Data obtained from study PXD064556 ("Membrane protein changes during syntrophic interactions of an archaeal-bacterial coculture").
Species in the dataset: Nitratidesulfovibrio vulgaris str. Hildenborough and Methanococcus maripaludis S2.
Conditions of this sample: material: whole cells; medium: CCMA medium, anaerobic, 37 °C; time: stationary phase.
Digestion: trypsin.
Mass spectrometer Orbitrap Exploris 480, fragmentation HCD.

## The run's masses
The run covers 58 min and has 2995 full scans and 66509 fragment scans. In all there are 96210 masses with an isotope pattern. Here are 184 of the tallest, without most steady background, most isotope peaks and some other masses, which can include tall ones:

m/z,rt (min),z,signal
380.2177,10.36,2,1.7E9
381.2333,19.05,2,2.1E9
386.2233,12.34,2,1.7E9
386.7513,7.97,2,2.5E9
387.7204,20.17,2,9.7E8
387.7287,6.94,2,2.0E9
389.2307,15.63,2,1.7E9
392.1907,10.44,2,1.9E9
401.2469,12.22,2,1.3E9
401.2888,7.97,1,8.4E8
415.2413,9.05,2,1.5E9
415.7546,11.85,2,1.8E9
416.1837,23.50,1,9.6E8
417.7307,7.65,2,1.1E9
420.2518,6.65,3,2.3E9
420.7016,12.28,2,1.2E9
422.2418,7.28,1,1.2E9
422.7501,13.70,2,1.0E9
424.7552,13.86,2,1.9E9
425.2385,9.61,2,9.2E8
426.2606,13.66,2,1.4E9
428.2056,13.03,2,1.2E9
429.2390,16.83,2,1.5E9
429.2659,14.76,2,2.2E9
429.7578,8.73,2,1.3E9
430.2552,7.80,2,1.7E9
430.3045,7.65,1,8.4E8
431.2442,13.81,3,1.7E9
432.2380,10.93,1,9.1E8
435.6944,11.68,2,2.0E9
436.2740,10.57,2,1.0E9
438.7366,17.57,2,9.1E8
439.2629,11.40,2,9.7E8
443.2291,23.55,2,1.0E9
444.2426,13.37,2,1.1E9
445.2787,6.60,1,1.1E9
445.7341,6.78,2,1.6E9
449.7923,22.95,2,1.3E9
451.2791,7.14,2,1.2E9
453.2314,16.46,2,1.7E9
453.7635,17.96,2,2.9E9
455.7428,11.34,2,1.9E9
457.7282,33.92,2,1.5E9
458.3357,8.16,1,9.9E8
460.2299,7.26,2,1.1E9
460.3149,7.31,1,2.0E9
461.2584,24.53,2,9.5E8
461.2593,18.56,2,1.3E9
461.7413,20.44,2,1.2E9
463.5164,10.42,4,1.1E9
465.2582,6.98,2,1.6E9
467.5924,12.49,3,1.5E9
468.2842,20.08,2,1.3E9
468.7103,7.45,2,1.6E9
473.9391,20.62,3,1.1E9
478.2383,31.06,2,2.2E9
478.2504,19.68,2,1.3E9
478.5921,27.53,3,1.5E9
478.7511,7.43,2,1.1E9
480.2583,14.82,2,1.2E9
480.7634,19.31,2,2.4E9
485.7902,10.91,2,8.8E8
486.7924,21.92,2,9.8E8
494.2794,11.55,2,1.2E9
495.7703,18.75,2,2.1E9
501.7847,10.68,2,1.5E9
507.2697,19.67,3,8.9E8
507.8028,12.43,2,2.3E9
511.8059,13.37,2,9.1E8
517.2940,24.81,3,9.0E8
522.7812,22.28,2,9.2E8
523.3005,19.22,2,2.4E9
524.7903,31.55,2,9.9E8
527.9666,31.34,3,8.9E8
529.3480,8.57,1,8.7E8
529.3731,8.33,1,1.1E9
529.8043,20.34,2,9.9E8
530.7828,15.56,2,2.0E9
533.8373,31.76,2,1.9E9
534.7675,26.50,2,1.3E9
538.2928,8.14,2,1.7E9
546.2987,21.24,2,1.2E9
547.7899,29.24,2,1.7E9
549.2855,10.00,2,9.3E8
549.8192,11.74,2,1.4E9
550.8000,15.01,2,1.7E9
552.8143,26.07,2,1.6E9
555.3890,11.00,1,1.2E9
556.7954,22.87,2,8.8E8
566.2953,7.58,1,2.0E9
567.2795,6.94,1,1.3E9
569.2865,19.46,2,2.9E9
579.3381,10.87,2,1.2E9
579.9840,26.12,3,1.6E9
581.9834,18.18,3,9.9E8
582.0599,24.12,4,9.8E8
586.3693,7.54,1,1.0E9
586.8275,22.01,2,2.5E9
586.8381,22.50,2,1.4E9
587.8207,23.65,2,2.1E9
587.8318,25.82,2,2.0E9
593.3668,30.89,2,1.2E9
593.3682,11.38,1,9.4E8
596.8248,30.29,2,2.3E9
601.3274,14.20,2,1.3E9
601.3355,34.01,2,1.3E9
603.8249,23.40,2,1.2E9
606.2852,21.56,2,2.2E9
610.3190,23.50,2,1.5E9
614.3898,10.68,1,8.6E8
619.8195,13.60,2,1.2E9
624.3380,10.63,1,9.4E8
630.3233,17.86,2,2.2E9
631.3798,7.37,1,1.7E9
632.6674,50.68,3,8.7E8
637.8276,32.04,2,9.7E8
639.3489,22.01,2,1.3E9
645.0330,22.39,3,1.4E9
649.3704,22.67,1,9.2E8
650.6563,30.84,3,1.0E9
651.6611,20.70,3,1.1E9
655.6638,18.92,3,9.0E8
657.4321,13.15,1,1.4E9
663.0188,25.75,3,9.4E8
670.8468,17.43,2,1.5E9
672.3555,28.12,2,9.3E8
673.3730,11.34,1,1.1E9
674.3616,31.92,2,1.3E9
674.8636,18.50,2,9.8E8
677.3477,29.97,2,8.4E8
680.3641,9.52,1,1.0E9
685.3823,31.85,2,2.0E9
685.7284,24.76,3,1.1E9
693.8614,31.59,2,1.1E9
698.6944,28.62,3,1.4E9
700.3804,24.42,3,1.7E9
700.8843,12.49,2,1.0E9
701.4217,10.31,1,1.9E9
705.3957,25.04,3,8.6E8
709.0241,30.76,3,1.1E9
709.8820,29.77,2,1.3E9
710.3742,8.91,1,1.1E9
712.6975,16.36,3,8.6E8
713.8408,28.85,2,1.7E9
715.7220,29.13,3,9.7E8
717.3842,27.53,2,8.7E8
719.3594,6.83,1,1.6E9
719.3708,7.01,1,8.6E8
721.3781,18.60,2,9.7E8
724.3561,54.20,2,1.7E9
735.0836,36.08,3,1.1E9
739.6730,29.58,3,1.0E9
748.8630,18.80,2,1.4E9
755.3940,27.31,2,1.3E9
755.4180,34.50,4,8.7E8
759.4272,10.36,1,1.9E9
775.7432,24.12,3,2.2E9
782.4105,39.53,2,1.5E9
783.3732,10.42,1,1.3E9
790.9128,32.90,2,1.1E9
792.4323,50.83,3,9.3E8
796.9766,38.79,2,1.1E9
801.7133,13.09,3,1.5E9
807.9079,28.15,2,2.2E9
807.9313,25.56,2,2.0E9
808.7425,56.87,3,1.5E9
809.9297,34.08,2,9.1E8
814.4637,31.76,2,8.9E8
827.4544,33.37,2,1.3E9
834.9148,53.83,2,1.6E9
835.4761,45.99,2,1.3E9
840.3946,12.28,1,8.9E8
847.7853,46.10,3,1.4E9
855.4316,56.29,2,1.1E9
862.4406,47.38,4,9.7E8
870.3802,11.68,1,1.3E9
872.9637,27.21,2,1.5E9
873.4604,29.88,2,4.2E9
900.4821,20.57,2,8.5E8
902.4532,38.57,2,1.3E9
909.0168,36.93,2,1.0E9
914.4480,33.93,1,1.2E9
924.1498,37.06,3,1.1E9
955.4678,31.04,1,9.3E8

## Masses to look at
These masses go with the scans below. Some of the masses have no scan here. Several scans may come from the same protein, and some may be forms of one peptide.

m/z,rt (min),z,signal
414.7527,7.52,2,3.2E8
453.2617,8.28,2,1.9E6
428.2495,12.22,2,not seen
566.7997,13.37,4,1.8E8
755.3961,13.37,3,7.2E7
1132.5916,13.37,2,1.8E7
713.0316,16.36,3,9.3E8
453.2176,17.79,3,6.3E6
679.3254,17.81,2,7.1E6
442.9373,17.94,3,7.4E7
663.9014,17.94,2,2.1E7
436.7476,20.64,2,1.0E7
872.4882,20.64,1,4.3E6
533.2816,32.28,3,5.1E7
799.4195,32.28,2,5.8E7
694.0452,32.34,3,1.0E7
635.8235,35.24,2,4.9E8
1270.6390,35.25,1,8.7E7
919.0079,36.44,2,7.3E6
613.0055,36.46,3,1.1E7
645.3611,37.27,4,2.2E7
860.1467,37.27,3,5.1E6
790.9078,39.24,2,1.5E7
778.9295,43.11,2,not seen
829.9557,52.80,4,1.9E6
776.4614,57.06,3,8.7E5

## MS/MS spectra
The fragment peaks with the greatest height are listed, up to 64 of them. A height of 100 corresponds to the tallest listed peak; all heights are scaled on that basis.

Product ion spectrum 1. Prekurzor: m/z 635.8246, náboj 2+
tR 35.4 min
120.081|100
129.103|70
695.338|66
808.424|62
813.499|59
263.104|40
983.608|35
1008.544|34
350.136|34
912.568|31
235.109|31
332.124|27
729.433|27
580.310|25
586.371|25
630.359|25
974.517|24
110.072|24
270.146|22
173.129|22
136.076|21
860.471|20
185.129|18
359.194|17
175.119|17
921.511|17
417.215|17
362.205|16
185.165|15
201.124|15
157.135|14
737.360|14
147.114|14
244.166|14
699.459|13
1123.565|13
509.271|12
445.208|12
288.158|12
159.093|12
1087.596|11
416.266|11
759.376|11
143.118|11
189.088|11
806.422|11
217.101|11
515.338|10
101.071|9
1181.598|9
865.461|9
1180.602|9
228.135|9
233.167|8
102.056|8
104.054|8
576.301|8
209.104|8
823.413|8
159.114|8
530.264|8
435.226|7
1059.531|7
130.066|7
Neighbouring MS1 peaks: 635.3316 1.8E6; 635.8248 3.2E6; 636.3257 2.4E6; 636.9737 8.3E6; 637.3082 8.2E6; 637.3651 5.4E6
What each peak is:
| m/z | ion |
|---|---|
| 147.114 | y1 |
| 362.205 | y3 |
| 509.271 | y4 |
| 580.310 | y5 |
| 695.338 | y6 |
| 808.424 | y7 |
| 921.511 | y8 |
| 1008.544 | y9 |
| 1123.565 | y10 |
| 263.104 | b2 |
| 350.136 | b3 |
| 576.301 | b5 |
| 129.103 | y1-H2O |
| 332.124 | b3-H2O |
| 445.208 | b4-H2O |
| 235.109 | a2 |
| 120.081 | imm(F) |
Ranking:
1) FDSLIDAFNTK, firm
Probably co-isolated: IALNMVEAAIAR (2+), giving y1 175.119, b2 185.129, y6 630.359, y7 729.433, y8 860.471, y9 974.517, y10 1087.596

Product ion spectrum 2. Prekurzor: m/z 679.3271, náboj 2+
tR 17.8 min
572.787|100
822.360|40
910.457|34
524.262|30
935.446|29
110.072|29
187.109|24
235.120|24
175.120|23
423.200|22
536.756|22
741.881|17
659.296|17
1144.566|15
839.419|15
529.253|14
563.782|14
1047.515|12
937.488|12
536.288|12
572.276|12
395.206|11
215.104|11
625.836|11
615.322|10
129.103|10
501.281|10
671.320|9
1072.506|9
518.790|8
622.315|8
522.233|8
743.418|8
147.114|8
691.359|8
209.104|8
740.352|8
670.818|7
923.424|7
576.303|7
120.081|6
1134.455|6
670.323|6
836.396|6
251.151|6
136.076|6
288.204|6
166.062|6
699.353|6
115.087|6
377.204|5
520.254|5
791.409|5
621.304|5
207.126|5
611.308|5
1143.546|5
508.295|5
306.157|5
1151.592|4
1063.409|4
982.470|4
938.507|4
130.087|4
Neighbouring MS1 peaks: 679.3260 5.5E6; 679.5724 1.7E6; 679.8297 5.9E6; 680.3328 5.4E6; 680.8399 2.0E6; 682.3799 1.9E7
What each peak is:
| m/z | ion |
|---|---|
| 175.120 | y1 |
| 522.233 | y4 |
| 659.296 | y5 |
| 822.360 | y6 |
| 935.446 | y7 |
| 1072.506 | y8 |
| 536.756 | y8(2+) |
| 1143.546 | y9 |
| 572.276 | y9(2+) |
| 215.104 | b2 |
| 423.200 | b4 |
| 536.288 | b5 |
| 699.353 | b6 |
| 187.109 | a2 |
| 395.206 | a4 |
| 670.323 | precursor-H2O(2+) |
| 110.072 | imm(H) |
| 136.076 | imm(Y) |
Ranking:
1) DVAHLYHTMDR, firm
Probably co-isolated: AAFSHMTEDGAVTM[Oxidation]VDVGHKNPTQR (4+), giving y4 501.281, y5 615.322, y6 743.418, y10 1151.592

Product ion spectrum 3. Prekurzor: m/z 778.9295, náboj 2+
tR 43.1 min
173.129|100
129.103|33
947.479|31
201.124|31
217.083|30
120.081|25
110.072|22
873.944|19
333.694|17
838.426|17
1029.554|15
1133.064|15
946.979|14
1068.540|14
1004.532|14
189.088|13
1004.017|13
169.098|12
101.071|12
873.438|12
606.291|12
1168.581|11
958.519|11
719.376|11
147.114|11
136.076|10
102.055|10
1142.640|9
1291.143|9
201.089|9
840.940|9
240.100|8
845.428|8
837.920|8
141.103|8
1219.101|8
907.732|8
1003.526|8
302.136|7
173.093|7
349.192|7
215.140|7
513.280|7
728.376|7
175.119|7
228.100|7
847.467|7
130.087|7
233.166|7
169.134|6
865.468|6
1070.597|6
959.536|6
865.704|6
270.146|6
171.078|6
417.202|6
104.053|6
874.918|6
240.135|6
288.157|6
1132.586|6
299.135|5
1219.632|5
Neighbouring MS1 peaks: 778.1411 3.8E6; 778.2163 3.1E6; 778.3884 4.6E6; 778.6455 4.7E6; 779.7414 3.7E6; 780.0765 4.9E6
What each peak is:
| m/z | ion |
|---|---|
| 175.119 | y1 |
| 845.428 | y8 |
| 958.519 | y9 |
| 1029.554 | y10 |
| 1142.640 | y11 |
| 201.089 | b2 |
| 302.136 | b3 |
| 173.093 | a2 |
| 102.055 | imm(E) |
Ranking:
1) AETLLALDAAWVAGR, good
Probably co-isolated: TVSELGSTAEEIFAGYHDVQQKLGAEAMK (4+), giving y1 147.114, b2 201.124, b3 288.157, y3 349.192, b4 417.202, y7 719.376

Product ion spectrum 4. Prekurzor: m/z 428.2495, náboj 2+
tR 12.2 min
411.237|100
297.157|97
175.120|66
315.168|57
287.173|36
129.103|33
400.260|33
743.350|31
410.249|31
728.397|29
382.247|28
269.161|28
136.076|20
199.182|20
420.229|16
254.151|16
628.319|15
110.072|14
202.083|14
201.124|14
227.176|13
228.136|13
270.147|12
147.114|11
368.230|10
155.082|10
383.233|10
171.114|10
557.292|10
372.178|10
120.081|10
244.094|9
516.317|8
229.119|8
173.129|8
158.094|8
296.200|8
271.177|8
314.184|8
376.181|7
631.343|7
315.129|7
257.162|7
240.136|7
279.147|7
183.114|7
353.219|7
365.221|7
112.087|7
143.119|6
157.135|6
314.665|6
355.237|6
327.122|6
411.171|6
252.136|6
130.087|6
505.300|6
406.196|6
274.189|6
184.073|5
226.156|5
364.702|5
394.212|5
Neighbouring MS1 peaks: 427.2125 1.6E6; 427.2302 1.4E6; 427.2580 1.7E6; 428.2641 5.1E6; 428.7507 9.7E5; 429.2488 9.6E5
What each peak is: none made
Ranking: unidentified

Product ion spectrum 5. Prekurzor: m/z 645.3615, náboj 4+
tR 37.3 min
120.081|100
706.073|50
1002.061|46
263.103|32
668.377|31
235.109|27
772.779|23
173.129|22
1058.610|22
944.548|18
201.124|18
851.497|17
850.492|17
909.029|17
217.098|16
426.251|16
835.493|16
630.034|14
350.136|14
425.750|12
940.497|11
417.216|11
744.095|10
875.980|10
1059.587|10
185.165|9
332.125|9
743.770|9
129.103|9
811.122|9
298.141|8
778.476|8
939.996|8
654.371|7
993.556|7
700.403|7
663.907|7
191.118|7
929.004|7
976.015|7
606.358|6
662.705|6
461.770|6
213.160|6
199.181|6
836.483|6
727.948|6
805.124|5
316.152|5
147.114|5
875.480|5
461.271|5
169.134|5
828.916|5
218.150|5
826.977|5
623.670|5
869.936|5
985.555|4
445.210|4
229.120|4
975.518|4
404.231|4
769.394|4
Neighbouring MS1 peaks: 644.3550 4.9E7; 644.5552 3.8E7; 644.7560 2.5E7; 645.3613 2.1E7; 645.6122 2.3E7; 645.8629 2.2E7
Relative to scan 1, this peptide measures about 1307.78 Da heavier. Recurring here: that scan's b2, b3 and y1.
What each peak is:
| m/z | ion |
|---|---|
| 147.114 | y1 |
| 218.150 | y2 |
| 404.231 | y3 |
| 663.907 | y11(2+) |
| 727.948 | y12(2+) |
| 778.476 | y13(2+) |
| 835.493 | y14(2+) |
| 909.029 | y15(2+) |
| 606.358 | y15(3+) |
| 944.548 | y16(2+) |
| 630.034 | y16(3+) |
| 1002.061 | y17(2+) |
| 668.377 | y17(3+) |
| 1058.610 | y18(2+) |
| 706.073 | y18(3+) |
| 743.770 | y19(3+) |
| 772.779 | y20(3+) |
| 811.122 | y21(3+) |
| 263.103 | b2 |
| 350.136 | b3 |
| 129.103 | y1-H2O |
| 201.124 | y2-NH3 |
| 826.977 | y14-NH3(2+) |
| 993.556 | y17-NH3(2+) |
| 332.125 | b3-H2O |
| 445.210 | b4-H2O |
| 235.109 | a2 |
| 229.120 | internal ID |
| 298.141 | internal DSL-H2O |
| 316.152 | internal DSL |
| 120.081 | imm(F) |
Ranking:
1) FDSLIDAFNTKVTPLRDKLWAK, firm

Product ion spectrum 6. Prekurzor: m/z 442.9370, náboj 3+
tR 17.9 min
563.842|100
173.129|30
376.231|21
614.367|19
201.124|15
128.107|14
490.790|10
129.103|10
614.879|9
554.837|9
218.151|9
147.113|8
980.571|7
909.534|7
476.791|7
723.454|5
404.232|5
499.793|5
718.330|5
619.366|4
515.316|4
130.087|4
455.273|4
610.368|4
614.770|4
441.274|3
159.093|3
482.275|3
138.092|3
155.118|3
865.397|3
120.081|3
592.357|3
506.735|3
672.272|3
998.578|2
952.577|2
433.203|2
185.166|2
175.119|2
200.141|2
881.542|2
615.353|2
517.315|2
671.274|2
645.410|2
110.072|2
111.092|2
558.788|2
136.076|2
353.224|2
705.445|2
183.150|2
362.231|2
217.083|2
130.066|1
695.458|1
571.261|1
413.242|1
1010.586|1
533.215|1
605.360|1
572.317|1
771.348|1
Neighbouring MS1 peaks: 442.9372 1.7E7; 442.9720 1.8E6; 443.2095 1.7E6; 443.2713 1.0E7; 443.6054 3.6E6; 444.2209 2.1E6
Compared with scan 5, the neutral mass is about 1251.63 Da lighter. Shared peaks include that scan's y1, y2 and y3.
What each peak is:
| m/z | ion |
|---|---|
| 147.113 | y1 |
| 218.151 | y2 |
| 404.232 | y3 |
| 517.315 | y4 |
| 645.410 | y5 |
| 515.316 | y8(2+) |
| 563.842 | y9(2+) |
| 376.231 | y9(3+) |
| 614.367 | y10(2+) |
| 201.124 | b2 |
| 129.103 | y1-H2O |
| 130.087 | y1-NH3 |
| 200.141 | y2-H2O |
| 554.837 | y9-H2O(2+) |
| 605.360 | y10-H2O(2+) |
| 173.129 | a2 |
| 482.275 | internal PLRD |
| 610.368 | internal PLRDK |
| 723.454 | internal PLRDKL |
| 159.093 | imm(W) |
Ranking:
1) VTPLRDKLWAK, firm

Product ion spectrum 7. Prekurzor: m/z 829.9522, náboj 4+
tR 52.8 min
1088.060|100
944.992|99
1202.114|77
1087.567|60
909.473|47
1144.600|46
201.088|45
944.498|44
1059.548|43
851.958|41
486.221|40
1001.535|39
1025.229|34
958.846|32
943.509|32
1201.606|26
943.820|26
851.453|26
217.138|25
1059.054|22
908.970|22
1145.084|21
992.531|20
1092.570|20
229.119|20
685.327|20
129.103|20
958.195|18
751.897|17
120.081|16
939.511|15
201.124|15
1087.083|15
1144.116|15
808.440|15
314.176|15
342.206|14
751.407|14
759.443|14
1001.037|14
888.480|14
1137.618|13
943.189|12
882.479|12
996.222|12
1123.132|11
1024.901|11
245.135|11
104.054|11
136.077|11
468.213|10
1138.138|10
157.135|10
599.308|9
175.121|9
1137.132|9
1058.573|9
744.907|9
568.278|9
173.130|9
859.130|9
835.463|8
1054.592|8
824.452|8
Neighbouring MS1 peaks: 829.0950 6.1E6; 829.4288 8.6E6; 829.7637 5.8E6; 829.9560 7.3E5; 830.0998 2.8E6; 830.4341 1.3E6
What each peak is:
| m/z | ion |
|---|---|
| 175.121 | y1 |
| 882.479 | y25(3+) |
| 958.195 | y28(3+) |
| 1024.901 | y30(3+) |
| 245.135 | b2 |
| 1087.567 | b22(2+) |
| 1144.116 | b23(2+) |
| 217.138 | a2 |
| 104.054 | imm(M) |
| 1025.229 | y30(3+) isotope |
| 1088.060 | b22(2+) isotope |
Ranking:
1) MLSLGGLAAGMAHEINNPLAVILQGADTVQRR, tentative

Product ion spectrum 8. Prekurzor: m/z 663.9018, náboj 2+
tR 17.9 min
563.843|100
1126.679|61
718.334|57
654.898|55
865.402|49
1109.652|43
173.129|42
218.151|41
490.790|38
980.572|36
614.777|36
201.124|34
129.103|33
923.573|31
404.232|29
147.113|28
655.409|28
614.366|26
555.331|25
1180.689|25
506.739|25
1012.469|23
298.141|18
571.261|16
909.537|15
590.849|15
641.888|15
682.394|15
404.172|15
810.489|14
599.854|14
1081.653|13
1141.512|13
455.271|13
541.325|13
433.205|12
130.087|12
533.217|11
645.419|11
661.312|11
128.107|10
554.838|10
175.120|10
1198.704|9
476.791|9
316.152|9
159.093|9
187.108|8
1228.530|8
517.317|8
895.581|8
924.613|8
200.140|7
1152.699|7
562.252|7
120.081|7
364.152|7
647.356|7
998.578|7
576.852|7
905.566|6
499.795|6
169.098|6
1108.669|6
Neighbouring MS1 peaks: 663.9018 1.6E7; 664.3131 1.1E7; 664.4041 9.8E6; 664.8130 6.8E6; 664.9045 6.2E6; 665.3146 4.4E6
Same neutral mass as scan 6, in a different charge state and at about the same time. Recurring here: that scan's b2, y1, y2, y3, y4, y9(2+) and y10(2+).
What each peak is:
| m/z | ion |
|---|---|
| 147.113 | y1 |
| 218.151 | y2 |
| 404.232 | y3 |
| 517.317 | y4 |
| 1126.679 | y9 |
| 563.843 | y9(2+) |
| 614.366 | y10(2+) |
| 201.124 | b2 |
| 682.394 | b6 |
| 810.489 | b7 |
| 923.573 | b8 |
| 1109.652 | b9 |
| 555.331 | b9(2+) |
| 1180.689 | b10 |
| 590.849 | b10(2+) |
| 129.103 | y1-H2O |
| 130.087 | y1-NH3 |
| 200.140 | y2-H2O |
| 1108.669 | y9-H2O |
| 554.838 | y9-H2O(2+) |
| 905.566 | b8-H2O |
| 173.129 | a2 |
| 895.581 | a8 |
| 1081.653 | a9 |
| 1152.699 | a10 |
| 654.898 | precursor-H2O(2+) |
| 159.093 | imm(W) |
Ranking:
1) VTPLRDKLWAK, firm

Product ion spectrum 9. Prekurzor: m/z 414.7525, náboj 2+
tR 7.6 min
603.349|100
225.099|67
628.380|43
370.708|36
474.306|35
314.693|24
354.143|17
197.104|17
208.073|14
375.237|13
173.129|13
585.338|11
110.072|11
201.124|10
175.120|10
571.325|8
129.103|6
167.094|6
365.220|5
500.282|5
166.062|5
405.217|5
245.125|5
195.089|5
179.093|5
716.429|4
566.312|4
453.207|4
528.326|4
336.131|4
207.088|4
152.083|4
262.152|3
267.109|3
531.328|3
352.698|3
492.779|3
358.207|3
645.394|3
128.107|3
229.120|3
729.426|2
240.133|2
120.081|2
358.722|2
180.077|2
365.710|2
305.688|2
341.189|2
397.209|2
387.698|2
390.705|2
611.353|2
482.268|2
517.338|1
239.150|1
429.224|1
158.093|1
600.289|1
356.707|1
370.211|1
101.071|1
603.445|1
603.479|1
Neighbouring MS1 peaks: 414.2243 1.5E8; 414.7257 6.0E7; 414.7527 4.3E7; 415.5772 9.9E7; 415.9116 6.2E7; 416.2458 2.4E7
What each peak is: none made
Ranking: no peptide assigned
Part of the spectrum fits: SHEVLSR (2+), giving y1 175.120, b2 225.099, y2 262.152, b3 354.143, y3 375.237, b4 453.207, y4 474.306, y5 603.349

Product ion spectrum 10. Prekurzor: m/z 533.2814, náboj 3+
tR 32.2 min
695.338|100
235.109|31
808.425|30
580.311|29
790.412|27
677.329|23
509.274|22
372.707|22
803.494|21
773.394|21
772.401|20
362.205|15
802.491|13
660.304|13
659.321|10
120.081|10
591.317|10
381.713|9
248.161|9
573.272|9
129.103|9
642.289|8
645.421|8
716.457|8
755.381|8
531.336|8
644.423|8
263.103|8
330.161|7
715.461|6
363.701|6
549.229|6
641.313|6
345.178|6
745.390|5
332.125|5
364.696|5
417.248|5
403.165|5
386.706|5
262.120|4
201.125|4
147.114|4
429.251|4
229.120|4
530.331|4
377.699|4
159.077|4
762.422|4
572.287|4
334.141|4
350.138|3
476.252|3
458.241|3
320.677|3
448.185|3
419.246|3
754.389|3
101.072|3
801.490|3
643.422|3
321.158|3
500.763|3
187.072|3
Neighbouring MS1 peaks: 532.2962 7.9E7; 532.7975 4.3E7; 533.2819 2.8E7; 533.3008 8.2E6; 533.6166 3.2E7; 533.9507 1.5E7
Against scan 1, the neutral mass is about 327.19 Da heavier. Shared peaks include that scan's y1, y3, y4, y5, y6 and y7. Shifted by that mass: that scan's b3 to 677.329 (b6 here).
What each peak is:
| m/z | ion |
|---|---|
| 147.114 | y1 |
| 248.161 | y2 |
| 362.205 | y3 |
| 509.274 | y4 |
| 580.311 | y5 |
| 695.338 | y6 |
| 808.425 | y7 |
| 677.329 | b6 |
| 790.412 | b7 |
| 129.103 | y1-H2O |
| 345.178 | y3-NH3 |
| 458.241 | b4-NH3 |
| 572.287 | b5-H2O |
| 573.272 | b5-NH3 |
| 659.321 | b6-H2O |
| 660.304 | b6-NH3 |
| 330.161 | b6-H2O(2+) |
| 772.401 | b7-H2O |
| 386.706 | b7-H2O(2+) |
| 500.763 | b9-H2O(2+) |
| 101.072 | a1 |
| 762.422 | a7 |
| 159.077 | internal DA-CO |
| 187.072 | internal DA |
| 201.125 | internal SL |
| 229.120 | internal ID |
| 262.120 | internal FN |
| 334.141 | internal DAF |
| 448.185 | internal DAFN |
| 120.081 | imm(F) |
Ranking:
1) QAKFDSLIDAFNTK, firm
Probably co-isolated: DFSALIAQAK (2+), giving b2 263.103, b3 350.138, y4 417.248, y5 530.331, y8 801.490

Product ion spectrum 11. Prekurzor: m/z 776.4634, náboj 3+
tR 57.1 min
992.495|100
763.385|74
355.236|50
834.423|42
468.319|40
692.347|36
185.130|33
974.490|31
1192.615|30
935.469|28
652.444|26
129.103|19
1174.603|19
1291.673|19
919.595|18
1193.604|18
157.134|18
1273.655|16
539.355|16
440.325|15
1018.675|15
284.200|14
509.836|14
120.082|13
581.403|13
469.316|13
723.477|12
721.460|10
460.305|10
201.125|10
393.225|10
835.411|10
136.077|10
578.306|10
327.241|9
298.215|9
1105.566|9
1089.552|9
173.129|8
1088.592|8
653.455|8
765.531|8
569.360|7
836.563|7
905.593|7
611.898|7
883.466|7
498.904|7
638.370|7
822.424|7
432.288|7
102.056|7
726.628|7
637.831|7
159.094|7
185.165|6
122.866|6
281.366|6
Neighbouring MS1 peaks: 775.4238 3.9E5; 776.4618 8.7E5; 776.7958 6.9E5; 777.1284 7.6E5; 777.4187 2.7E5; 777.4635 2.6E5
What each peak is:
| m/z | ion |
|---|---|
| 393.225 | y3 |
| 578.306 | y5 |
| 692.347 | y6 |
| 763.385 | y7 |
| 834.423 | y8 |
| 935.469 | y9 |
| 992.495 | y10 |
| 1105.566 | y11 |
| 1192.615 | y12 |
| 1291.673 | y13 |
| 185.130 | b2 |
| 298.215 | b3 |
| 355.236 | b4 |
| 468.319 | b5 |
| 581.403 | b6 |
| 652.444 | b7 |
| 765.531 | b8 |
| 836.563 | b9 |
| 974.490 | y10-H2O |
| 1174.603 | y12-H2O |
| 1273.655 | y13-H2O |
| 637.831 | y13-NH3(2+) |
| 919.595 | b10-H2O |
| 1018.675 | b11-H2O |
| 157.134 | a2 |
| 327.241 | a4 |
| 440.325 | a5 |
| 173.129 | internal TV-CO |
| 201.125 | internal TV |
| 284.200 | internal LGI |
| 120.082 | imm(F) |
Ranking:
1) IALGIIALATVVSLGTAANNAFAR, good

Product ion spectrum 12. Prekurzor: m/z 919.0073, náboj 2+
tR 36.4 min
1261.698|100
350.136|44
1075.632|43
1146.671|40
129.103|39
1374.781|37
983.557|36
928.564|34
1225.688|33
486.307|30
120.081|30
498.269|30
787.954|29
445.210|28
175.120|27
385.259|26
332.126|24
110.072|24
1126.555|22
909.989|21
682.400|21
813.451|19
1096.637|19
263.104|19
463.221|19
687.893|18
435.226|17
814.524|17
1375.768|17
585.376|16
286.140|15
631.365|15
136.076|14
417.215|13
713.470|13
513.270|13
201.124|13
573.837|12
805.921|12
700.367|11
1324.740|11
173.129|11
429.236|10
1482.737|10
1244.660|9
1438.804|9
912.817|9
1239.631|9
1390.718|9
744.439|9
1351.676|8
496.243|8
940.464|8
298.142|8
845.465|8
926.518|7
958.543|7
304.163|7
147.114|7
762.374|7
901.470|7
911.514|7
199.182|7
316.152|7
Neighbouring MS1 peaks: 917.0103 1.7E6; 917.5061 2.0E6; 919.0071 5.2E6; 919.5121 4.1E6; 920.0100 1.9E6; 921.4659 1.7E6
Against scan 1, this peptide measures about 566.37 Da heavier. The peaks in common include that scan's b2 and b3. Moved by the same mass: scan 1's y1 to 713.470 (y6 here), y3 to 928.564 (y8 here), y4 to 1075.632 (y9 here), y5 to 1146.671 (y10 here), y6 to 1261.698 (y11 here).
What each peak is:
| m/z | ion |
|---|---|
| 175.120 | y1 |
| 385.259 | y3 |
| 486.307 | y4 |
| 585.376 | y5 |
| 713.470 | y6 |
| 814.524 | y7 |
| 928.564 | y8 |
| 1075.632 | y9 |
| 1146.671 | y10 |
| 573.837 | y10(2+) |
| 1261.698 | y11 |
| 1374.781 | y12 |
| 687.893 | y12(2+) |
| 744.439 | y13(2+) |
| 787.954 | y14(2+) |
| 845.465 | y15(2+) |
| 263.104 | b2 |
| 350.136 | b3 |
| 463.221 | b4 |
| 762.374 | b7 |
| 1244.660 | y11-NH3 |
| 332.126 | b3-H2O |
| 445.210 | b4-H2O |
| 435.226 | a4 |
| 909.989 | precursor-H2O(2+) |
| 173.129 | internal SL-CO |
| 201.124 | internal SL |
| 298.142 | internal DSL-H2O |
| 316.152 | internal DSL |
| 429.236 | internal DSLI |
| 120.081 | imm(F) |
Ranking:
1) FDSLIDAFNTKVTPLR, firm
Probably co-isolated: VADLNVEIGIITTPPER (2+), giving b3 286.140, y2 304.163, y4 498.269, b5 513.270, y6 700.367, y7 813.451, y9 983.557, y10 1096.637, y11 1225.688, y13 1438.804

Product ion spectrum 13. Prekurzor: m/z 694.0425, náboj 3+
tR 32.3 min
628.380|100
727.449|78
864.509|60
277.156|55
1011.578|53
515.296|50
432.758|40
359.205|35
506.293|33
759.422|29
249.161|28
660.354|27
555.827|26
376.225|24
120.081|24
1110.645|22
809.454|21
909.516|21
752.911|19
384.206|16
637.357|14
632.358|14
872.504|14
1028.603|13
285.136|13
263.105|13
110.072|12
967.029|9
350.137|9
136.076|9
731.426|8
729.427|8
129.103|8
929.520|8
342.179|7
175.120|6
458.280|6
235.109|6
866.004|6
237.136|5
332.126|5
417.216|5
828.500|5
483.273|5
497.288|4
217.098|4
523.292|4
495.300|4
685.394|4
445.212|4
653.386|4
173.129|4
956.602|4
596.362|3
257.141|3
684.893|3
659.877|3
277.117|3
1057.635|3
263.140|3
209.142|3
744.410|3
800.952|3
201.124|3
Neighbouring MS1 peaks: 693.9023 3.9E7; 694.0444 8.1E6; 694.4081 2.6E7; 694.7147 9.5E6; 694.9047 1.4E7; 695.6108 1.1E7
Compared with scan 12, the neutral mass is about 243.11 Da heavier. The peaks in common include scan 12's b2 and b3. Shifted by that mass, divided by the ion's charge: that scan's y4 to 729.427 (y6 here), y5 to 828.500 (y7 here), y7 to 1057.635 (y9 here), y12(2+) to 809.454 (y14(2+) here), y13(2+) to 866.004 (y15(2+) here).
What each peak is:
| m/z | ion |
|---|---|
| 628.380 | y5 |
| 729.427 | y6 |
| 828.500 | y7 |
| 956.602 | y8 |
| 1057.635 | y9 |
| 659.877 | y11(2+) |
| 752.911 | y13(2+) |
| 809.454 | y14(2+) |
| 866.004 | y15(2+) |
| 909.516 | y16(2+) |
| 967.029 | y17(2+) |
| 263.105 | b2 |
| 350.137 | b3 |
| 129.103 | y1-H2O |
| 744.410 | y13-NH3(2+) |
| 800.952 | y14-NH3(2+) |
| 332.126 | b3-H2O |
| 445.212 | b4-H2O |
| 235.109 | a2 |
| 120.081 | imm(F) |
Ranking:
1) FDSLIDAFNTKVTPLRDK, firm
Probably co-isolated: LYVFHVLGVPSR (2+), giving y1 175.120, b2 277.156, y3 359.205, b3 376.225, y5 515.296, b4 523.292, b5 660.354, y7 727.449, b6 759.422, y8 864.509, b7 872.504, y9 1011.578, b9 1028.603, y10 1110.645

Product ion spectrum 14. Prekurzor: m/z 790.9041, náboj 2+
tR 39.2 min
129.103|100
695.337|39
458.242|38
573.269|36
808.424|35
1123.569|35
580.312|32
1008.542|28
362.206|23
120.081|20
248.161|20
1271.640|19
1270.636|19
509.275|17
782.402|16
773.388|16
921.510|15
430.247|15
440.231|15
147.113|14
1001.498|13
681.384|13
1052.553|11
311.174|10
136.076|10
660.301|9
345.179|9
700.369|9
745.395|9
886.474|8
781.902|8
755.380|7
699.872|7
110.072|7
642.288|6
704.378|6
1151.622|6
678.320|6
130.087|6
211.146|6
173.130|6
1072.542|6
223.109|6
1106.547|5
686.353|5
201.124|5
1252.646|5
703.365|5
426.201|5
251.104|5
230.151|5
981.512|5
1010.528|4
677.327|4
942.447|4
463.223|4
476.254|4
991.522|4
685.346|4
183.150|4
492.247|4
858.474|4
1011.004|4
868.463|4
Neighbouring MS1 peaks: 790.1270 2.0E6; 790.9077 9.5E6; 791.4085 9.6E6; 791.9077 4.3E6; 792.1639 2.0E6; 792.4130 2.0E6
Against scan 10, this peptide measures about 17.03 Da lighter. The peaks in common include scan 10's y1, y2, y3, y4, y5, y6 and y7. Moved by the same mass: that scan's b6 to 660.301, b7 to 773.388.
What each peak is:
| m/z | ion |
|---|---|
| 147.113 | y1 |
| 248.161 | y2 |
| 362.206 | y3 |
| 509.275 | y4 |
| 580.312 | y5 |
| 695.337 | y6 |
| 808.424 | y7 |
| 921.510 | y8 |
| 1008.542 | y9 |
| 1123.569 | y10 |
| 1270.636 | y11 |
| 699.872 | y12(2+) |
| 311.174 | b3 |
| 458.242 | b4 |
| 573.269 | b5 |
| 660.301 | b6 |
| 773.388 | b7 |
| 886.474 | b8 |
| 1001.498 | b9 |
| 1072.542 | b10 |
| 129.103 | y1-H2O |
| 130.087 | y1-NH3 |
| 230.151 | y2-H2O |
| 345.179 | y3-NH3 |
| 492.247 | y4-NH3 |
| 677.327 | y6-H2O |
| 991.522 | y9-NH3 |
| 1106.547 | y10-NH3 |
| 440.231 | b4-H2O |
| 642.288 | b6-H2O |
| 755.380 | b7-H2O |
| 868.463 | b8-H2O |
| 430.247 | a4 |
| 745.395 | a7 |
| 858.474 | a8 |
| 781.902 | precursor-H2O(2+) |
| 173.130 | internal SL-CO |
| 201.124 | internal SL |
| 463.223 | internal FDSL |
| 120.081 | imm(F) |
| 700.369 | y12(2+) isotope |
| 1271.640 | y11 isotope |
Ranking:
1) [Gln->pyro-Glu]-QAKFDSLIDAFNTK, firm

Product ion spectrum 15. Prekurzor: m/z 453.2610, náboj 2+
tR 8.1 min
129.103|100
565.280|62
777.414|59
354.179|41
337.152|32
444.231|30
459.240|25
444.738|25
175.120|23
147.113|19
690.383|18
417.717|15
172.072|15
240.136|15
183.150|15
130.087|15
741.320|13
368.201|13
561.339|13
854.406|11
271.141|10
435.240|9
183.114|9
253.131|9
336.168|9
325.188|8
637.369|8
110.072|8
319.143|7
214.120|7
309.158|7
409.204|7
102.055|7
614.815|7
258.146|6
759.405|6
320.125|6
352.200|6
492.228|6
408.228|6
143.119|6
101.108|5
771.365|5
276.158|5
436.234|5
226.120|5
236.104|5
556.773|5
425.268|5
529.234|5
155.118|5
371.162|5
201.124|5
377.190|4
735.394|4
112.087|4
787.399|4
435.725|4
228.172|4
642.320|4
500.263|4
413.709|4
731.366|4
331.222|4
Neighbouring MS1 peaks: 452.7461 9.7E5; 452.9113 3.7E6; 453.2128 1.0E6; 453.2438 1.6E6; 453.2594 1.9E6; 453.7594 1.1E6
What each peak is:
| m/z | ion |
|---|---|
| 175.120 | y1 |
| 561.339 | y5 |
| 690.383 | y6 |
| 777.414 | y7 |
| 759.405 | y7-H2O |
| 101.108 | a1 |
| 444.738 | precursor-NH3(2+) |
| 102.055 | imm(E) |
| 112.087 | imm(R-NH3) |
Ranking:
1) KSESVSIR, firm

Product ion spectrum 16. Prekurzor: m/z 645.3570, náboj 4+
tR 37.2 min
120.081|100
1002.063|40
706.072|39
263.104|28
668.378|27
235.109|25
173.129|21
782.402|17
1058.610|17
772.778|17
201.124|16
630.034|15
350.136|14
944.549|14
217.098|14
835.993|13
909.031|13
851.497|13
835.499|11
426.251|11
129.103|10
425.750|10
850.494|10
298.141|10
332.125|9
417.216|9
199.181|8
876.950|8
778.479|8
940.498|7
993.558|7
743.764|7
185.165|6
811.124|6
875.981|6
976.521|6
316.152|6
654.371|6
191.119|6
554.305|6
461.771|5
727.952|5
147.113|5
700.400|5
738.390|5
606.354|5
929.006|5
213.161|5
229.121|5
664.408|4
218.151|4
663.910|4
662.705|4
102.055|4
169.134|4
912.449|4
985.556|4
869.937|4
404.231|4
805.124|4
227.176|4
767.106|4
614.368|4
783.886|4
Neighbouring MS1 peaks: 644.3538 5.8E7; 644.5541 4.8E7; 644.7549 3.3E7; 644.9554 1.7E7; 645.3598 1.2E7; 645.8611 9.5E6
Same precursor as scan 5 and at about the same time. The peaks in common include that scan's y16(3+), y17(2+), y17(3+), y18(2+), y18(3+), y19(3+), y20(3+) and y21(3+).
What each peak is:
| m/z | ion |
|---|---|
| 147.113 | y1 |
| 218.151 | y2 |
| 404.231 | y3 |
| 614.368 | y10(2+) |
| 727.952 | y12(2+) |
| 778.479 | y13(2+) |
| 835.499 | y14(2+) |
| 909.031 | y15(2+) |
| 606.354 | y15(3+) |
| 944.549 | y16(2+) |
| 630.034 | y16(3+) |
| 1002.063 | y17(2+) |
| 668.378 | y17(3+) |
| 1058.610 | y18(2+) |
| 706.072 | y18(3+) |
| 743.764 | y19(3+) |
| 772.778 | y20(3+) |
| 811.124 | y21(3+) |
| 263.104 | b2 |
| 350.136 | b3 |
| 129.103 | y1-H2O |
| 201.124 | y2-NH3 |
| 993.558 | y17-NH3(2+) |
| 332.125 | b3-H2O |
| 235.109 | a2 |
| 199.181 | internal LI-CO |
| 227.176 | internal LI |
| 229.121 | internal ID |
| 298.141 | internal DSL-H2O |
| 316.152 | internal DSL |
| 120.081 | imm(F) |
| 835.993 | y14(2+) isotope |
Ranking:
1) FDSLIDAFNTKVTPLRDKLWAK, firm

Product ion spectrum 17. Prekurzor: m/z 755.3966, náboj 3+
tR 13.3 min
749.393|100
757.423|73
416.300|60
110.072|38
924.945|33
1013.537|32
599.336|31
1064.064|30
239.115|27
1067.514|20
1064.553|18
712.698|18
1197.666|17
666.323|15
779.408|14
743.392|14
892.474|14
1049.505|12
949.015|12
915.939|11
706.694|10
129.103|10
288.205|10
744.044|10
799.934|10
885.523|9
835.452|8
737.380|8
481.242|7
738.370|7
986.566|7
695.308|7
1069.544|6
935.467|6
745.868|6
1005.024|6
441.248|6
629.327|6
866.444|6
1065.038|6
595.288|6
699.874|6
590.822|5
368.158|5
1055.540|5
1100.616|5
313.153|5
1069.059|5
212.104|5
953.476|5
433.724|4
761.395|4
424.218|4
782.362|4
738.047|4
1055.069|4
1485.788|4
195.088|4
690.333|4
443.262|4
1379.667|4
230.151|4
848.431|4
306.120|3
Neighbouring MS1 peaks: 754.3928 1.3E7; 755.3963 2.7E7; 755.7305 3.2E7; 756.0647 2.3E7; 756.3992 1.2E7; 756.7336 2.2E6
What each peak is:
| m/z | ion |
|---|---|
| 416.300 | y3 |
| 757.423 | y6 |
| 885.523 | y7 |
| 443.262 | y7(2+) |
| 986.566 | y8 |
| 1100.616 | y9 |
| 1197.666 | y10 |
| 599.336 | y10(2+) |
| 699.874 | y12(2+) |
| 743.392 | y13(2+) |
| 799.934 | y14(2+) |
| 835.452 | y15(2+) |
| 892.474 | y16(2+) |
| 949.015 | y17(2+) |
| 1013.537 | y18(2+) |
| 1064.064 | y19(2+) |
| 239.115 | b2 |
| 368.158 | b3 |
| 481.242 | b4 |
| 595.288 | b5 |
| 666.323 | b6 |
| 779.408 | b7 |
| 866.444 | b8 |
| 433.724 | b8(2+) |
| 953.476 | b9 |
| 1067.514 | b10 |
| 1379.667 | b13 |
| 690.333 | b13(2+) |
| 924.945 | b17(2+) |
| 129.103 | y1-H2O |
| 590.822 | y10-NH3(2+) |
| 1005.024 | y18-NH3(2+) |
| 1055.540 | y19-NH3(2+) |
| 761.395 | b7-H2O |
| 848.431 | b8-H2O |
| 935.467 | b9-H2O |
| 1049.505 | b10-H2O |
| 745.868 | b14-NH3(2+) |
| 915.939 | b17-H2O(2+) |
| 749.393 | precursor-H2O(3+) |
| 212.104 | internal NP |
| 230.151 | internal TK |
| 313.153 | internal PNT |
| 441.248 | internal PNTK |
| 110.072 | imm(H) |
Ranking:
1) HTELNALSSNPNTKPEDIRK, firm

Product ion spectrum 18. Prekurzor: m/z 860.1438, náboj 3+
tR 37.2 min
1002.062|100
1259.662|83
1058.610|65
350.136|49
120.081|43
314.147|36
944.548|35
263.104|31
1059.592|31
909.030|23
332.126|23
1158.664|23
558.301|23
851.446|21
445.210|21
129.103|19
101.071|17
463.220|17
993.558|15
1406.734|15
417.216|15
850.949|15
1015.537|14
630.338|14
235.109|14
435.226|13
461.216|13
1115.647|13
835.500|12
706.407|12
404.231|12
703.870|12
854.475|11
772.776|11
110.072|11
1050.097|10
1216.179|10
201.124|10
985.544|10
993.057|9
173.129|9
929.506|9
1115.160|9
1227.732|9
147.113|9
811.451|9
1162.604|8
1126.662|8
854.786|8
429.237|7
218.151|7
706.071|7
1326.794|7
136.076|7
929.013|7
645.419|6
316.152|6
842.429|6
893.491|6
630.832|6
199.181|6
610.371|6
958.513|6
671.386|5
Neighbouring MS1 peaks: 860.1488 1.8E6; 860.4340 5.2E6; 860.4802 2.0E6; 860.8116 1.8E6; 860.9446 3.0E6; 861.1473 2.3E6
Same neutral mass as scan 5, at another charge and at about the same time. The peaks in common include scan 5's y2, y3, y14(2+), y15(2+), y16(2+), y17(2+), y18(2+) and y20(3+).
What each peak is:
| m/z | ion |
|---|---|
| 147.113 | y1 |
| 218.151 | y2 |
| 404.231 | y3 |
| 1227.732 | y10 |
| 1326.794 | y11 |
| 835.500 | y14(2+) |
| 909.030 | y15(2+) |
| 944.548 | y16(2+) |
| 1002.062 | y17(2+) |
| 1058.610 | y18(2+) |
| 1158.664 | y20(2+) |
| 772.776 | y20(3+) |
| 1216.179 | y21(2+) |
| 263.104 | b2 |
| 350.136 | b3 |
| 463.220 | b4 |
| 129.103 | y1-H2O |
| 201.124 | y2-NH3 |
| 993.057 | y17-H2O(2+) |
| 993.558 | y17-NH3(2+) |
| 1050.097 | y18-NH3(2+) |
| 332.126 | b3-H2O |
| 445.210 | b4-H2O |
| 558.301 | b5-H2O |
| 958.513 | b17-H2O(2+) |
| 235.109 | a2 |
| 435.226 | a4 |
| 854.475 | precursor-NH3(3+) |
| 316.152 | internal DSL |
| 429.237 | internal DSLI |
| 610.371 | internal PLRDK |
| 120.081 | imm(F) |
Ranking:
1) FDSLIDAFNTKVTPLRDKLWAK, firm

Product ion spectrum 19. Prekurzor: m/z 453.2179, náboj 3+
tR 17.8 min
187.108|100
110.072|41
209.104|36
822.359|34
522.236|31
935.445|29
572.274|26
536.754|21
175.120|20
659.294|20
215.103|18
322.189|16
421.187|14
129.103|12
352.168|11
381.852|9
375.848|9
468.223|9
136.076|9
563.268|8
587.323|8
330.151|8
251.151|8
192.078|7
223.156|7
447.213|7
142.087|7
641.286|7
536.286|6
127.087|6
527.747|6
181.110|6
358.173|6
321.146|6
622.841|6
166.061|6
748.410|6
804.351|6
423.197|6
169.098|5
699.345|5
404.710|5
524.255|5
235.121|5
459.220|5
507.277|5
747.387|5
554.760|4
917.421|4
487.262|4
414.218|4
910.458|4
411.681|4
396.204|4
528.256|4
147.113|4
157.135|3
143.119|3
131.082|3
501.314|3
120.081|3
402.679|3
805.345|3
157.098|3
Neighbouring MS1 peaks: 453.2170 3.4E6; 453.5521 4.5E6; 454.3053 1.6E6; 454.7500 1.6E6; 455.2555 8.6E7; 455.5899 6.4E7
The same neutral mass as scan 2, in a different charge state and at about the same time. The peaks in common include that scan's b6, y1, y4, y5, y6, y7, y8(2+) and y9(2+).
What each peak is:
| m/z | ion |
|---|---|
| 175.120 | y1 |
| 421.187 | y3 |
| 522.236 | y4 |
| 659.294 | y5 |
| 330.151 | y5(2+) |
| 822.359 | y6 |
| 411.681 | y6(2+) |
| 935.445 | y7 |
| 468.223 | y7(2+) |
| 536.754 | y8(2+) |
| 358.173 | y8(3+) |
| 572.274 | y9(2+) |
| 381.852 | y9(3+) |
| 215.103 | b2 |
| 423.197 | b4 |
| 536.286 | b5 |
| 699.345 | b6 |
| 641.286 | y5-H2O |
| 321.146 | y5-H2O(2+) |
| 804.351 | y6-H2O |
| 402.679 | y6-H2O(2+) |
| 459.220 | y7-H2O(2+) |
| 527.747 | y8-H2O(2+) |
| 563.268 | y9-H2O(2+) |
| 187.108 | a2 |
| 447.213 | precursor-H2O(3+) |
| 181.110 | internal AH-CO |
| 209.104 | internal AH |
| 223.156 | internal HL-CO |
| 251.151 | internal HL |
| 322.189 | internal AHL |
| 414.218 | internal HLY |
| 110.072 | imm(H) |
| 136.076 | imm(Y) |
Ranking:
1) DVAHLYHTMDR, firm

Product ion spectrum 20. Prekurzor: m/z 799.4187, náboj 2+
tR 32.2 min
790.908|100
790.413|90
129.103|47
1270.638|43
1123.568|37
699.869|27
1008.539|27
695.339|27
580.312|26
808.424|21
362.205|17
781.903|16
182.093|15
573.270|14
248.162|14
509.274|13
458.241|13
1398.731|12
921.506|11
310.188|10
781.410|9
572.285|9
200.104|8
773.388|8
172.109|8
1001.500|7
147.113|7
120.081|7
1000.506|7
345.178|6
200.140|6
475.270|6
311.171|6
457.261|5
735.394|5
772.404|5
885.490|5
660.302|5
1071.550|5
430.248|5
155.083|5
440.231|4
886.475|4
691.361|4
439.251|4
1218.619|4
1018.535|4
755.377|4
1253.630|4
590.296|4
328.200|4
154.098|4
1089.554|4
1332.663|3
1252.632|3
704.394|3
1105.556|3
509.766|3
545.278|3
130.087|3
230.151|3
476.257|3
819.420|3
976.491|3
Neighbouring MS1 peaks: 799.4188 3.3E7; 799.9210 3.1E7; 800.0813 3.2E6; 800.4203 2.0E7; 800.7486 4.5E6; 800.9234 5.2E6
Same neutral mass as scan 10, in a different charge state and at about the same time. Shared peaks include that scan's b7, y1, y2, y3, y4, y5, y6 and y7.
What each peak is:
| m/z | ion |
|---|---|
| 147.113 | y1 |
| 248.162 | y2 |
| 362.205 | y3 |
| 509.274 | y4 |
| 580.312 | y5 |
| 695.339 | y6 |
| 808.424 | y7 |
| 921.506 | y8 |
| 1008.539 | y9 |
| 1123.568 | y10 |
| 1270.638 | y11 |
| 1398.731 | y12 |
| 699.869 | y12(2+) |
| 735.394 | y13(2+) |
| 200.104 | b2 |
| 328.200 | b3 |
| 475.270 | b4 |
| 590.296 | b5 |
| 790.413 | b7 |
| 509.766 | b9(2+) |
| 1089.554 | b10 |
| 129.103 | y1-H2O |
| 130.087 | y1-NH3 |
| 230.151 | y2-H2O |
| 345.178 | y3-NH3 |
| 1105.556 | y10-H2O |
| 1252.632 | y11-H2O |
| 691.361 | y12-NH3(2+) |
| 182.093 | b2-H2O |
| 310.188 | b3-H2O |
| 311.171 | b3-NH3 |
| 457.261 | b4-H2O |
| 458.241 | b4-NH3 |
| 572.285 | b5-H2O |
| 573.270 | b5-NH3 |
| 660.302 | b6-NH3 |
| 772.404 | b7-H2O |
| 773.388 | b7-NH3 |
| 885.490 | b8-H2O |
| 886.475 | b8-NH3 |
| 1000.506 | b9-H2O |
| 1001.500 | b9-NH3 |
| 1071.550 | b10-H2O |
| 1218.619 | b11-H2O |
| 1332.663 | b12-H2O |
| 172.109 | a2 |
| 790.908 | precursor-NH3(2+) |
| 200.140 | internal AK |
| 120.081 | imm(F) |
| 1253.630 | y11-H2O isotope |
Ranking:
1) QAKFDSLIDAFNTK, firm

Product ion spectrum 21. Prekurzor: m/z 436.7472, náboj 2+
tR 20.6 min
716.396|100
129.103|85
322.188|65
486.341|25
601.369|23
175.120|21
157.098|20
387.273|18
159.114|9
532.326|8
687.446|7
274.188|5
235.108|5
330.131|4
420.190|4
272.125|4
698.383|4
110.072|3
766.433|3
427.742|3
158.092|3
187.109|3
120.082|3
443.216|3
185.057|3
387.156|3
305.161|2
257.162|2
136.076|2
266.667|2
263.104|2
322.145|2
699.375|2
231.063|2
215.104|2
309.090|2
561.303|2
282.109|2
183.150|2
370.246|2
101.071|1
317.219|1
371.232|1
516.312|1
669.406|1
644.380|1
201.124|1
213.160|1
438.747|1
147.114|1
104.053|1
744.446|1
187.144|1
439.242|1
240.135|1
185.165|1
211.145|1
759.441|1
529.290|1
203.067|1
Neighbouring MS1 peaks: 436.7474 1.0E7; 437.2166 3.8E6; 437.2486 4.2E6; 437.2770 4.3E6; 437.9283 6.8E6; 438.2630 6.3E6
What each peak is:
| m/z | ion |
|---|---|
| 175.120 | y1 |
| 274.188 | y2 |
| 387.273 | y3 |
| 486.341 | y4 |
| 601.369 | y5 |
| 716.396 | y6 |
| 157.098 | b2 |
| 272.125 | b3 |
| 387.156 | b4 |
| 158.092 | y1-NH3 |
| 257.162 | y2-NH3 |
| 370.246 | y3-NH3 |
| 699.375 | y6-NH3 |
| 129.103 | a2 |
| 427.742 | precursor-H2O(2+) |
| 185.165 | internal VL-CO |
| 187.109 | internal VD-CO |
| 203.067 | internal DD-CO |
| 213.160 | internal VL |
| 215.104 | internal VD |
| 231.063 | internal DD |
| 330.131 | internal VDD |
| 443.216 | internal DDVL |
Ranking:
1) GVDDVLVR, firm

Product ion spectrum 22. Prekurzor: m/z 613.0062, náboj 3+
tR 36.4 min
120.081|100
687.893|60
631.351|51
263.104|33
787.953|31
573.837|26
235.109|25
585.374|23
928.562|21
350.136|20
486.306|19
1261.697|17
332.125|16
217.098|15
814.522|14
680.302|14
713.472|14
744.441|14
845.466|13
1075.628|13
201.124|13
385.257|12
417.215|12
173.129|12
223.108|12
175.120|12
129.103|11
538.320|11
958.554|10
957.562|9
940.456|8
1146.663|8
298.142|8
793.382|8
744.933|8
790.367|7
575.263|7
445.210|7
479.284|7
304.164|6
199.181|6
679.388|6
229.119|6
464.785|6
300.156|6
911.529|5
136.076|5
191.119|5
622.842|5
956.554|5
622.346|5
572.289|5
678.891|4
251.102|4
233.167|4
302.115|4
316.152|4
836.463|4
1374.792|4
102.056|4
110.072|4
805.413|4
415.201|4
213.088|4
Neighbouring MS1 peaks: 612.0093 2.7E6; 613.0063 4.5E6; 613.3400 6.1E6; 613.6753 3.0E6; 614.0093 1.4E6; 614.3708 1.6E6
The same neutral mass as scan 12, in a different charge state and at about the same time. Shared peaks include scan 12's y10, y10(2+), y11, y12, y12(2+), y13(2+), y14(2+) and y15(2+).
What each peak is:
| m/z | ion |
|---|---|
| 175.120 | y1 |
| 385.257 | y3 |
| 486.306 | y4 |
| 585.374 | y5 |
| 713.472 | y6 |
| 814.522 | y7 |
| 928.562 | y8 |
| 464.785 | y8(2+) |
| 1075.628 | y9 |
| 538.320 | y9(2+) |
| 1146.663 | y10 |
| 573.837 | y10(2+) |
| 1261.697 | y11 |
| 631.351 | y11(2+) |
| 1374.792 | y12 |
| 687.893 | y12(2+) |
| 744.441 | y13(2+) |
| 787.953 | y14(2+) |
| 845.466 | y15(2+) |
| 263.104 | b2 |
| 350.136 | b3 |
| 911.529 | y8-NH3 |
| 622.346 | y11-H2O(2+) |
| 622.842 | y11-NH3(2+) |
| 678.891 | y12-H2O(2+) |
| 836.463 | y15-H2O(2+) |
| 332.125 | b3-H2O |
| 445.210 | b4-H2O |
| 235.109 | a2 |
| 173.129 | internal SL-CO |
| 201.124 | internal SL |
| 229.119 | internal ID |
| 298.142 | internal DSL-H2O |
| 300.156 | internal IDA |
| 316.152 | internal DSL |
| 120.081 | imm(F) |
| 679.388 | y12-H2O(2+) isotope |
Ranking:
1) FDSLIDAFNTKVTPLR, firm

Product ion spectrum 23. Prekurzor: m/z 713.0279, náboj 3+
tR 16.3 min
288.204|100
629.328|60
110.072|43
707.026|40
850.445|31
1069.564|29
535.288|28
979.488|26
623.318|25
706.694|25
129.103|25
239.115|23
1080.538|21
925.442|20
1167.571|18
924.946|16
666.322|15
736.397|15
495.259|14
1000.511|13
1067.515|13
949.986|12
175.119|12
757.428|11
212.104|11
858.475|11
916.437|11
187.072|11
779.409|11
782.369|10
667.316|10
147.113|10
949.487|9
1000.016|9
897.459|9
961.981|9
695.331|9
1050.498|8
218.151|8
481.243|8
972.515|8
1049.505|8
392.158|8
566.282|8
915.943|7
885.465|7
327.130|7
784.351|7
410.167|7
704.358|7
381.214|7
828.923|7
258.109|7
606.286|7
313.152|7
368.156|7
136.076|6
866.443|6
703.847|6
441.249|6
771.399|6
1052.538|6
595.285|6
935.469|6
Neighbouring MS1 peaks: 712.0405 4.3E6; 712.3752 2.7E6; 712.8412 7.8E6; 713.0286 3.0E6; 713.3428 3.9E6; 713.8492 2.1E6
What each peak is:
| m/z | ion |
|---|---|
| 175.119 | y1 |
| 288.204 | y2 |
| 629.328 | y5 |
| 757.428 | y6 |
| 858.475 | y7 |
| 972.515 | y8 |
| 1069.564 | y9 |
| 535.288 | y9(2+) |
| 771.399 | y14(2+) |
| 949.487 | y17(2+) |
| 1000.016 | y18(2+) |
| 239.115 | b2 |
| 368.156 | b3 |
| 481.243 | b4 |
| 595.285 | b5 |
| 666.322 | b6 |
| 779.409 | b7 |
| 866.443 | b8 |
| 1067.515 | b10 |
| 924.946 | b17(2+) |
| 1052.538 | y9-NH3 |
| 935.469 | b9-H2O |
| 1049.505 | b10-H2O |
| 1050.498 | b10-NH3 |
| 915.943 | b17-H2O(2+) |
| 916.437 | b17-NH3(2+) |
| 706.694 | precursor-H2O(3+) |
| 707.026 | precursor-NH3(3+) |
| 212.104 | internal NP |
| 313.152 | internal PNT |
| 441.249 | internal PNTK |
| 110.072 | imm(H) |
| 925.442 | b17(2+) isotope |
| 949.986 | y17(2+) isotope |
| 1000.511 | y18(2+) isotope |
Ranking:
1) HTELNALSSNPNTKPEDIR at M+1, good
2) HTELNALSSN[Deamidated]PNTKPEDIR, speculative
The 1 Da shift has two readings: isotope or deamidation.

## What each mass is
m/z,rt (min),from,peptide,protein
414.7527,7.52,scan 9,not assigned,-
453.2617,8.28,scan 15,KSESVSIR,relA
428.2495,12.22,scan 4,not assigned,-
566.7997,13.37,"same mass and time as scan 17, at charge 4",HTELNALSSNPNTKPEDIRK,DVU_3384
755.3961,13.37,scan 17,HTELNALSSNPNTKPEDIRK,DVU_3384
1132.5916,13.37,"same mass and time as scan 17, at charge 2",HTELNALSSNPNTKPEDIRK,DVU_3384
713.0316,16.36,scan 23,HTELNALSSNPNTKPEDIR at M+1,DVU_3384
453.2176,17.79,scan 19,DVAHLYHTMDR,relA
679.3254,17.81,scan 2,DVAHLYHTMDR,relA
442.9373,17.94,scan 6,VTPLRDKLWAK,DVU_3384
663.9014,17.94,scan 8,VTPLRDKLWAK,DVU_3384
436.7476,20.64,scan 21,GVDDVLVR,relA
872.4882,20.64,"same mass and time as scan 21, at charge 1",GVDDVLVR,relA
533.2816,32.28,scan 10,QAKFDSLIDAFNTK,DVU_3384
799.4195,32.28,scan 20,QAKFDSLIDAFNTK,DVU_3384
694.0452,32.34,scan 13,FDSLIDAFNTKVTPLRDK,DVU_3384
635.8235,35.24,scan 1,FDSLIDAFNTK,DVU_3384
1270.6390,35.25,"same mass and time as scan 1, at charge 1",FDSLIDAFNTK,DVU_3384
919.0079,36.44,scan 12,FDSLIDAFNTKVTPLR,DVU_3384
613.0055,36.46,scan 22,FDSLIDAFNTKVTPLR,DVU_3384
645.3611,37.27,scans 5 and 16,FDSLIDAFNTKVTPLRDKLWAK,DVU_3384
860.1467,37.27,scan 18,FDSLIDAFNTKVTPLRDKLWAK,DVU_3384
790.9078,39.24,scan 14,[Gln->pyro-Glu]-QAKFDSLIDAFNTK,DVU_3384
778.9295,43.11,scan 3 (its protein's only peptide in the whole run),AETLLALDAAWVAGR,tilS (rests on one peptide)
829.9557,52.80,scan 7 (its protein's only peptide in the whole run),MLSLGGLAAGMAHEINNPLAVILQGADTVQRR (uncertain),"histidine kinase (Q72FY2), if the peptide is right (rests on one peptide)"
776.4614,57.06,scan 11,IALGIIALATVVSLGTAANNAFAR,DVU_3384

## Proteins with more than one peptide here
- Scans 1, 5, 6, 8, 10, 11, 12, 13, 14, 16, 17, 18, 20, 22 and 23: 9 peptides of Zinc resistance-associated protein homolog (DVU_3384, Q725P0, Nitratidesulfovibrio vulgaris). These scans cover residues 6-29 and 53-97 of its 173 residues.
- Scans 2, 15, 19 and 21: 3 peptides of GTP pyrophosphokinase (relA, Q72AB4, Nitratidesulfovibrio vulgaris). These scans cover residues 568-583 and 689-699 of its 717 residues.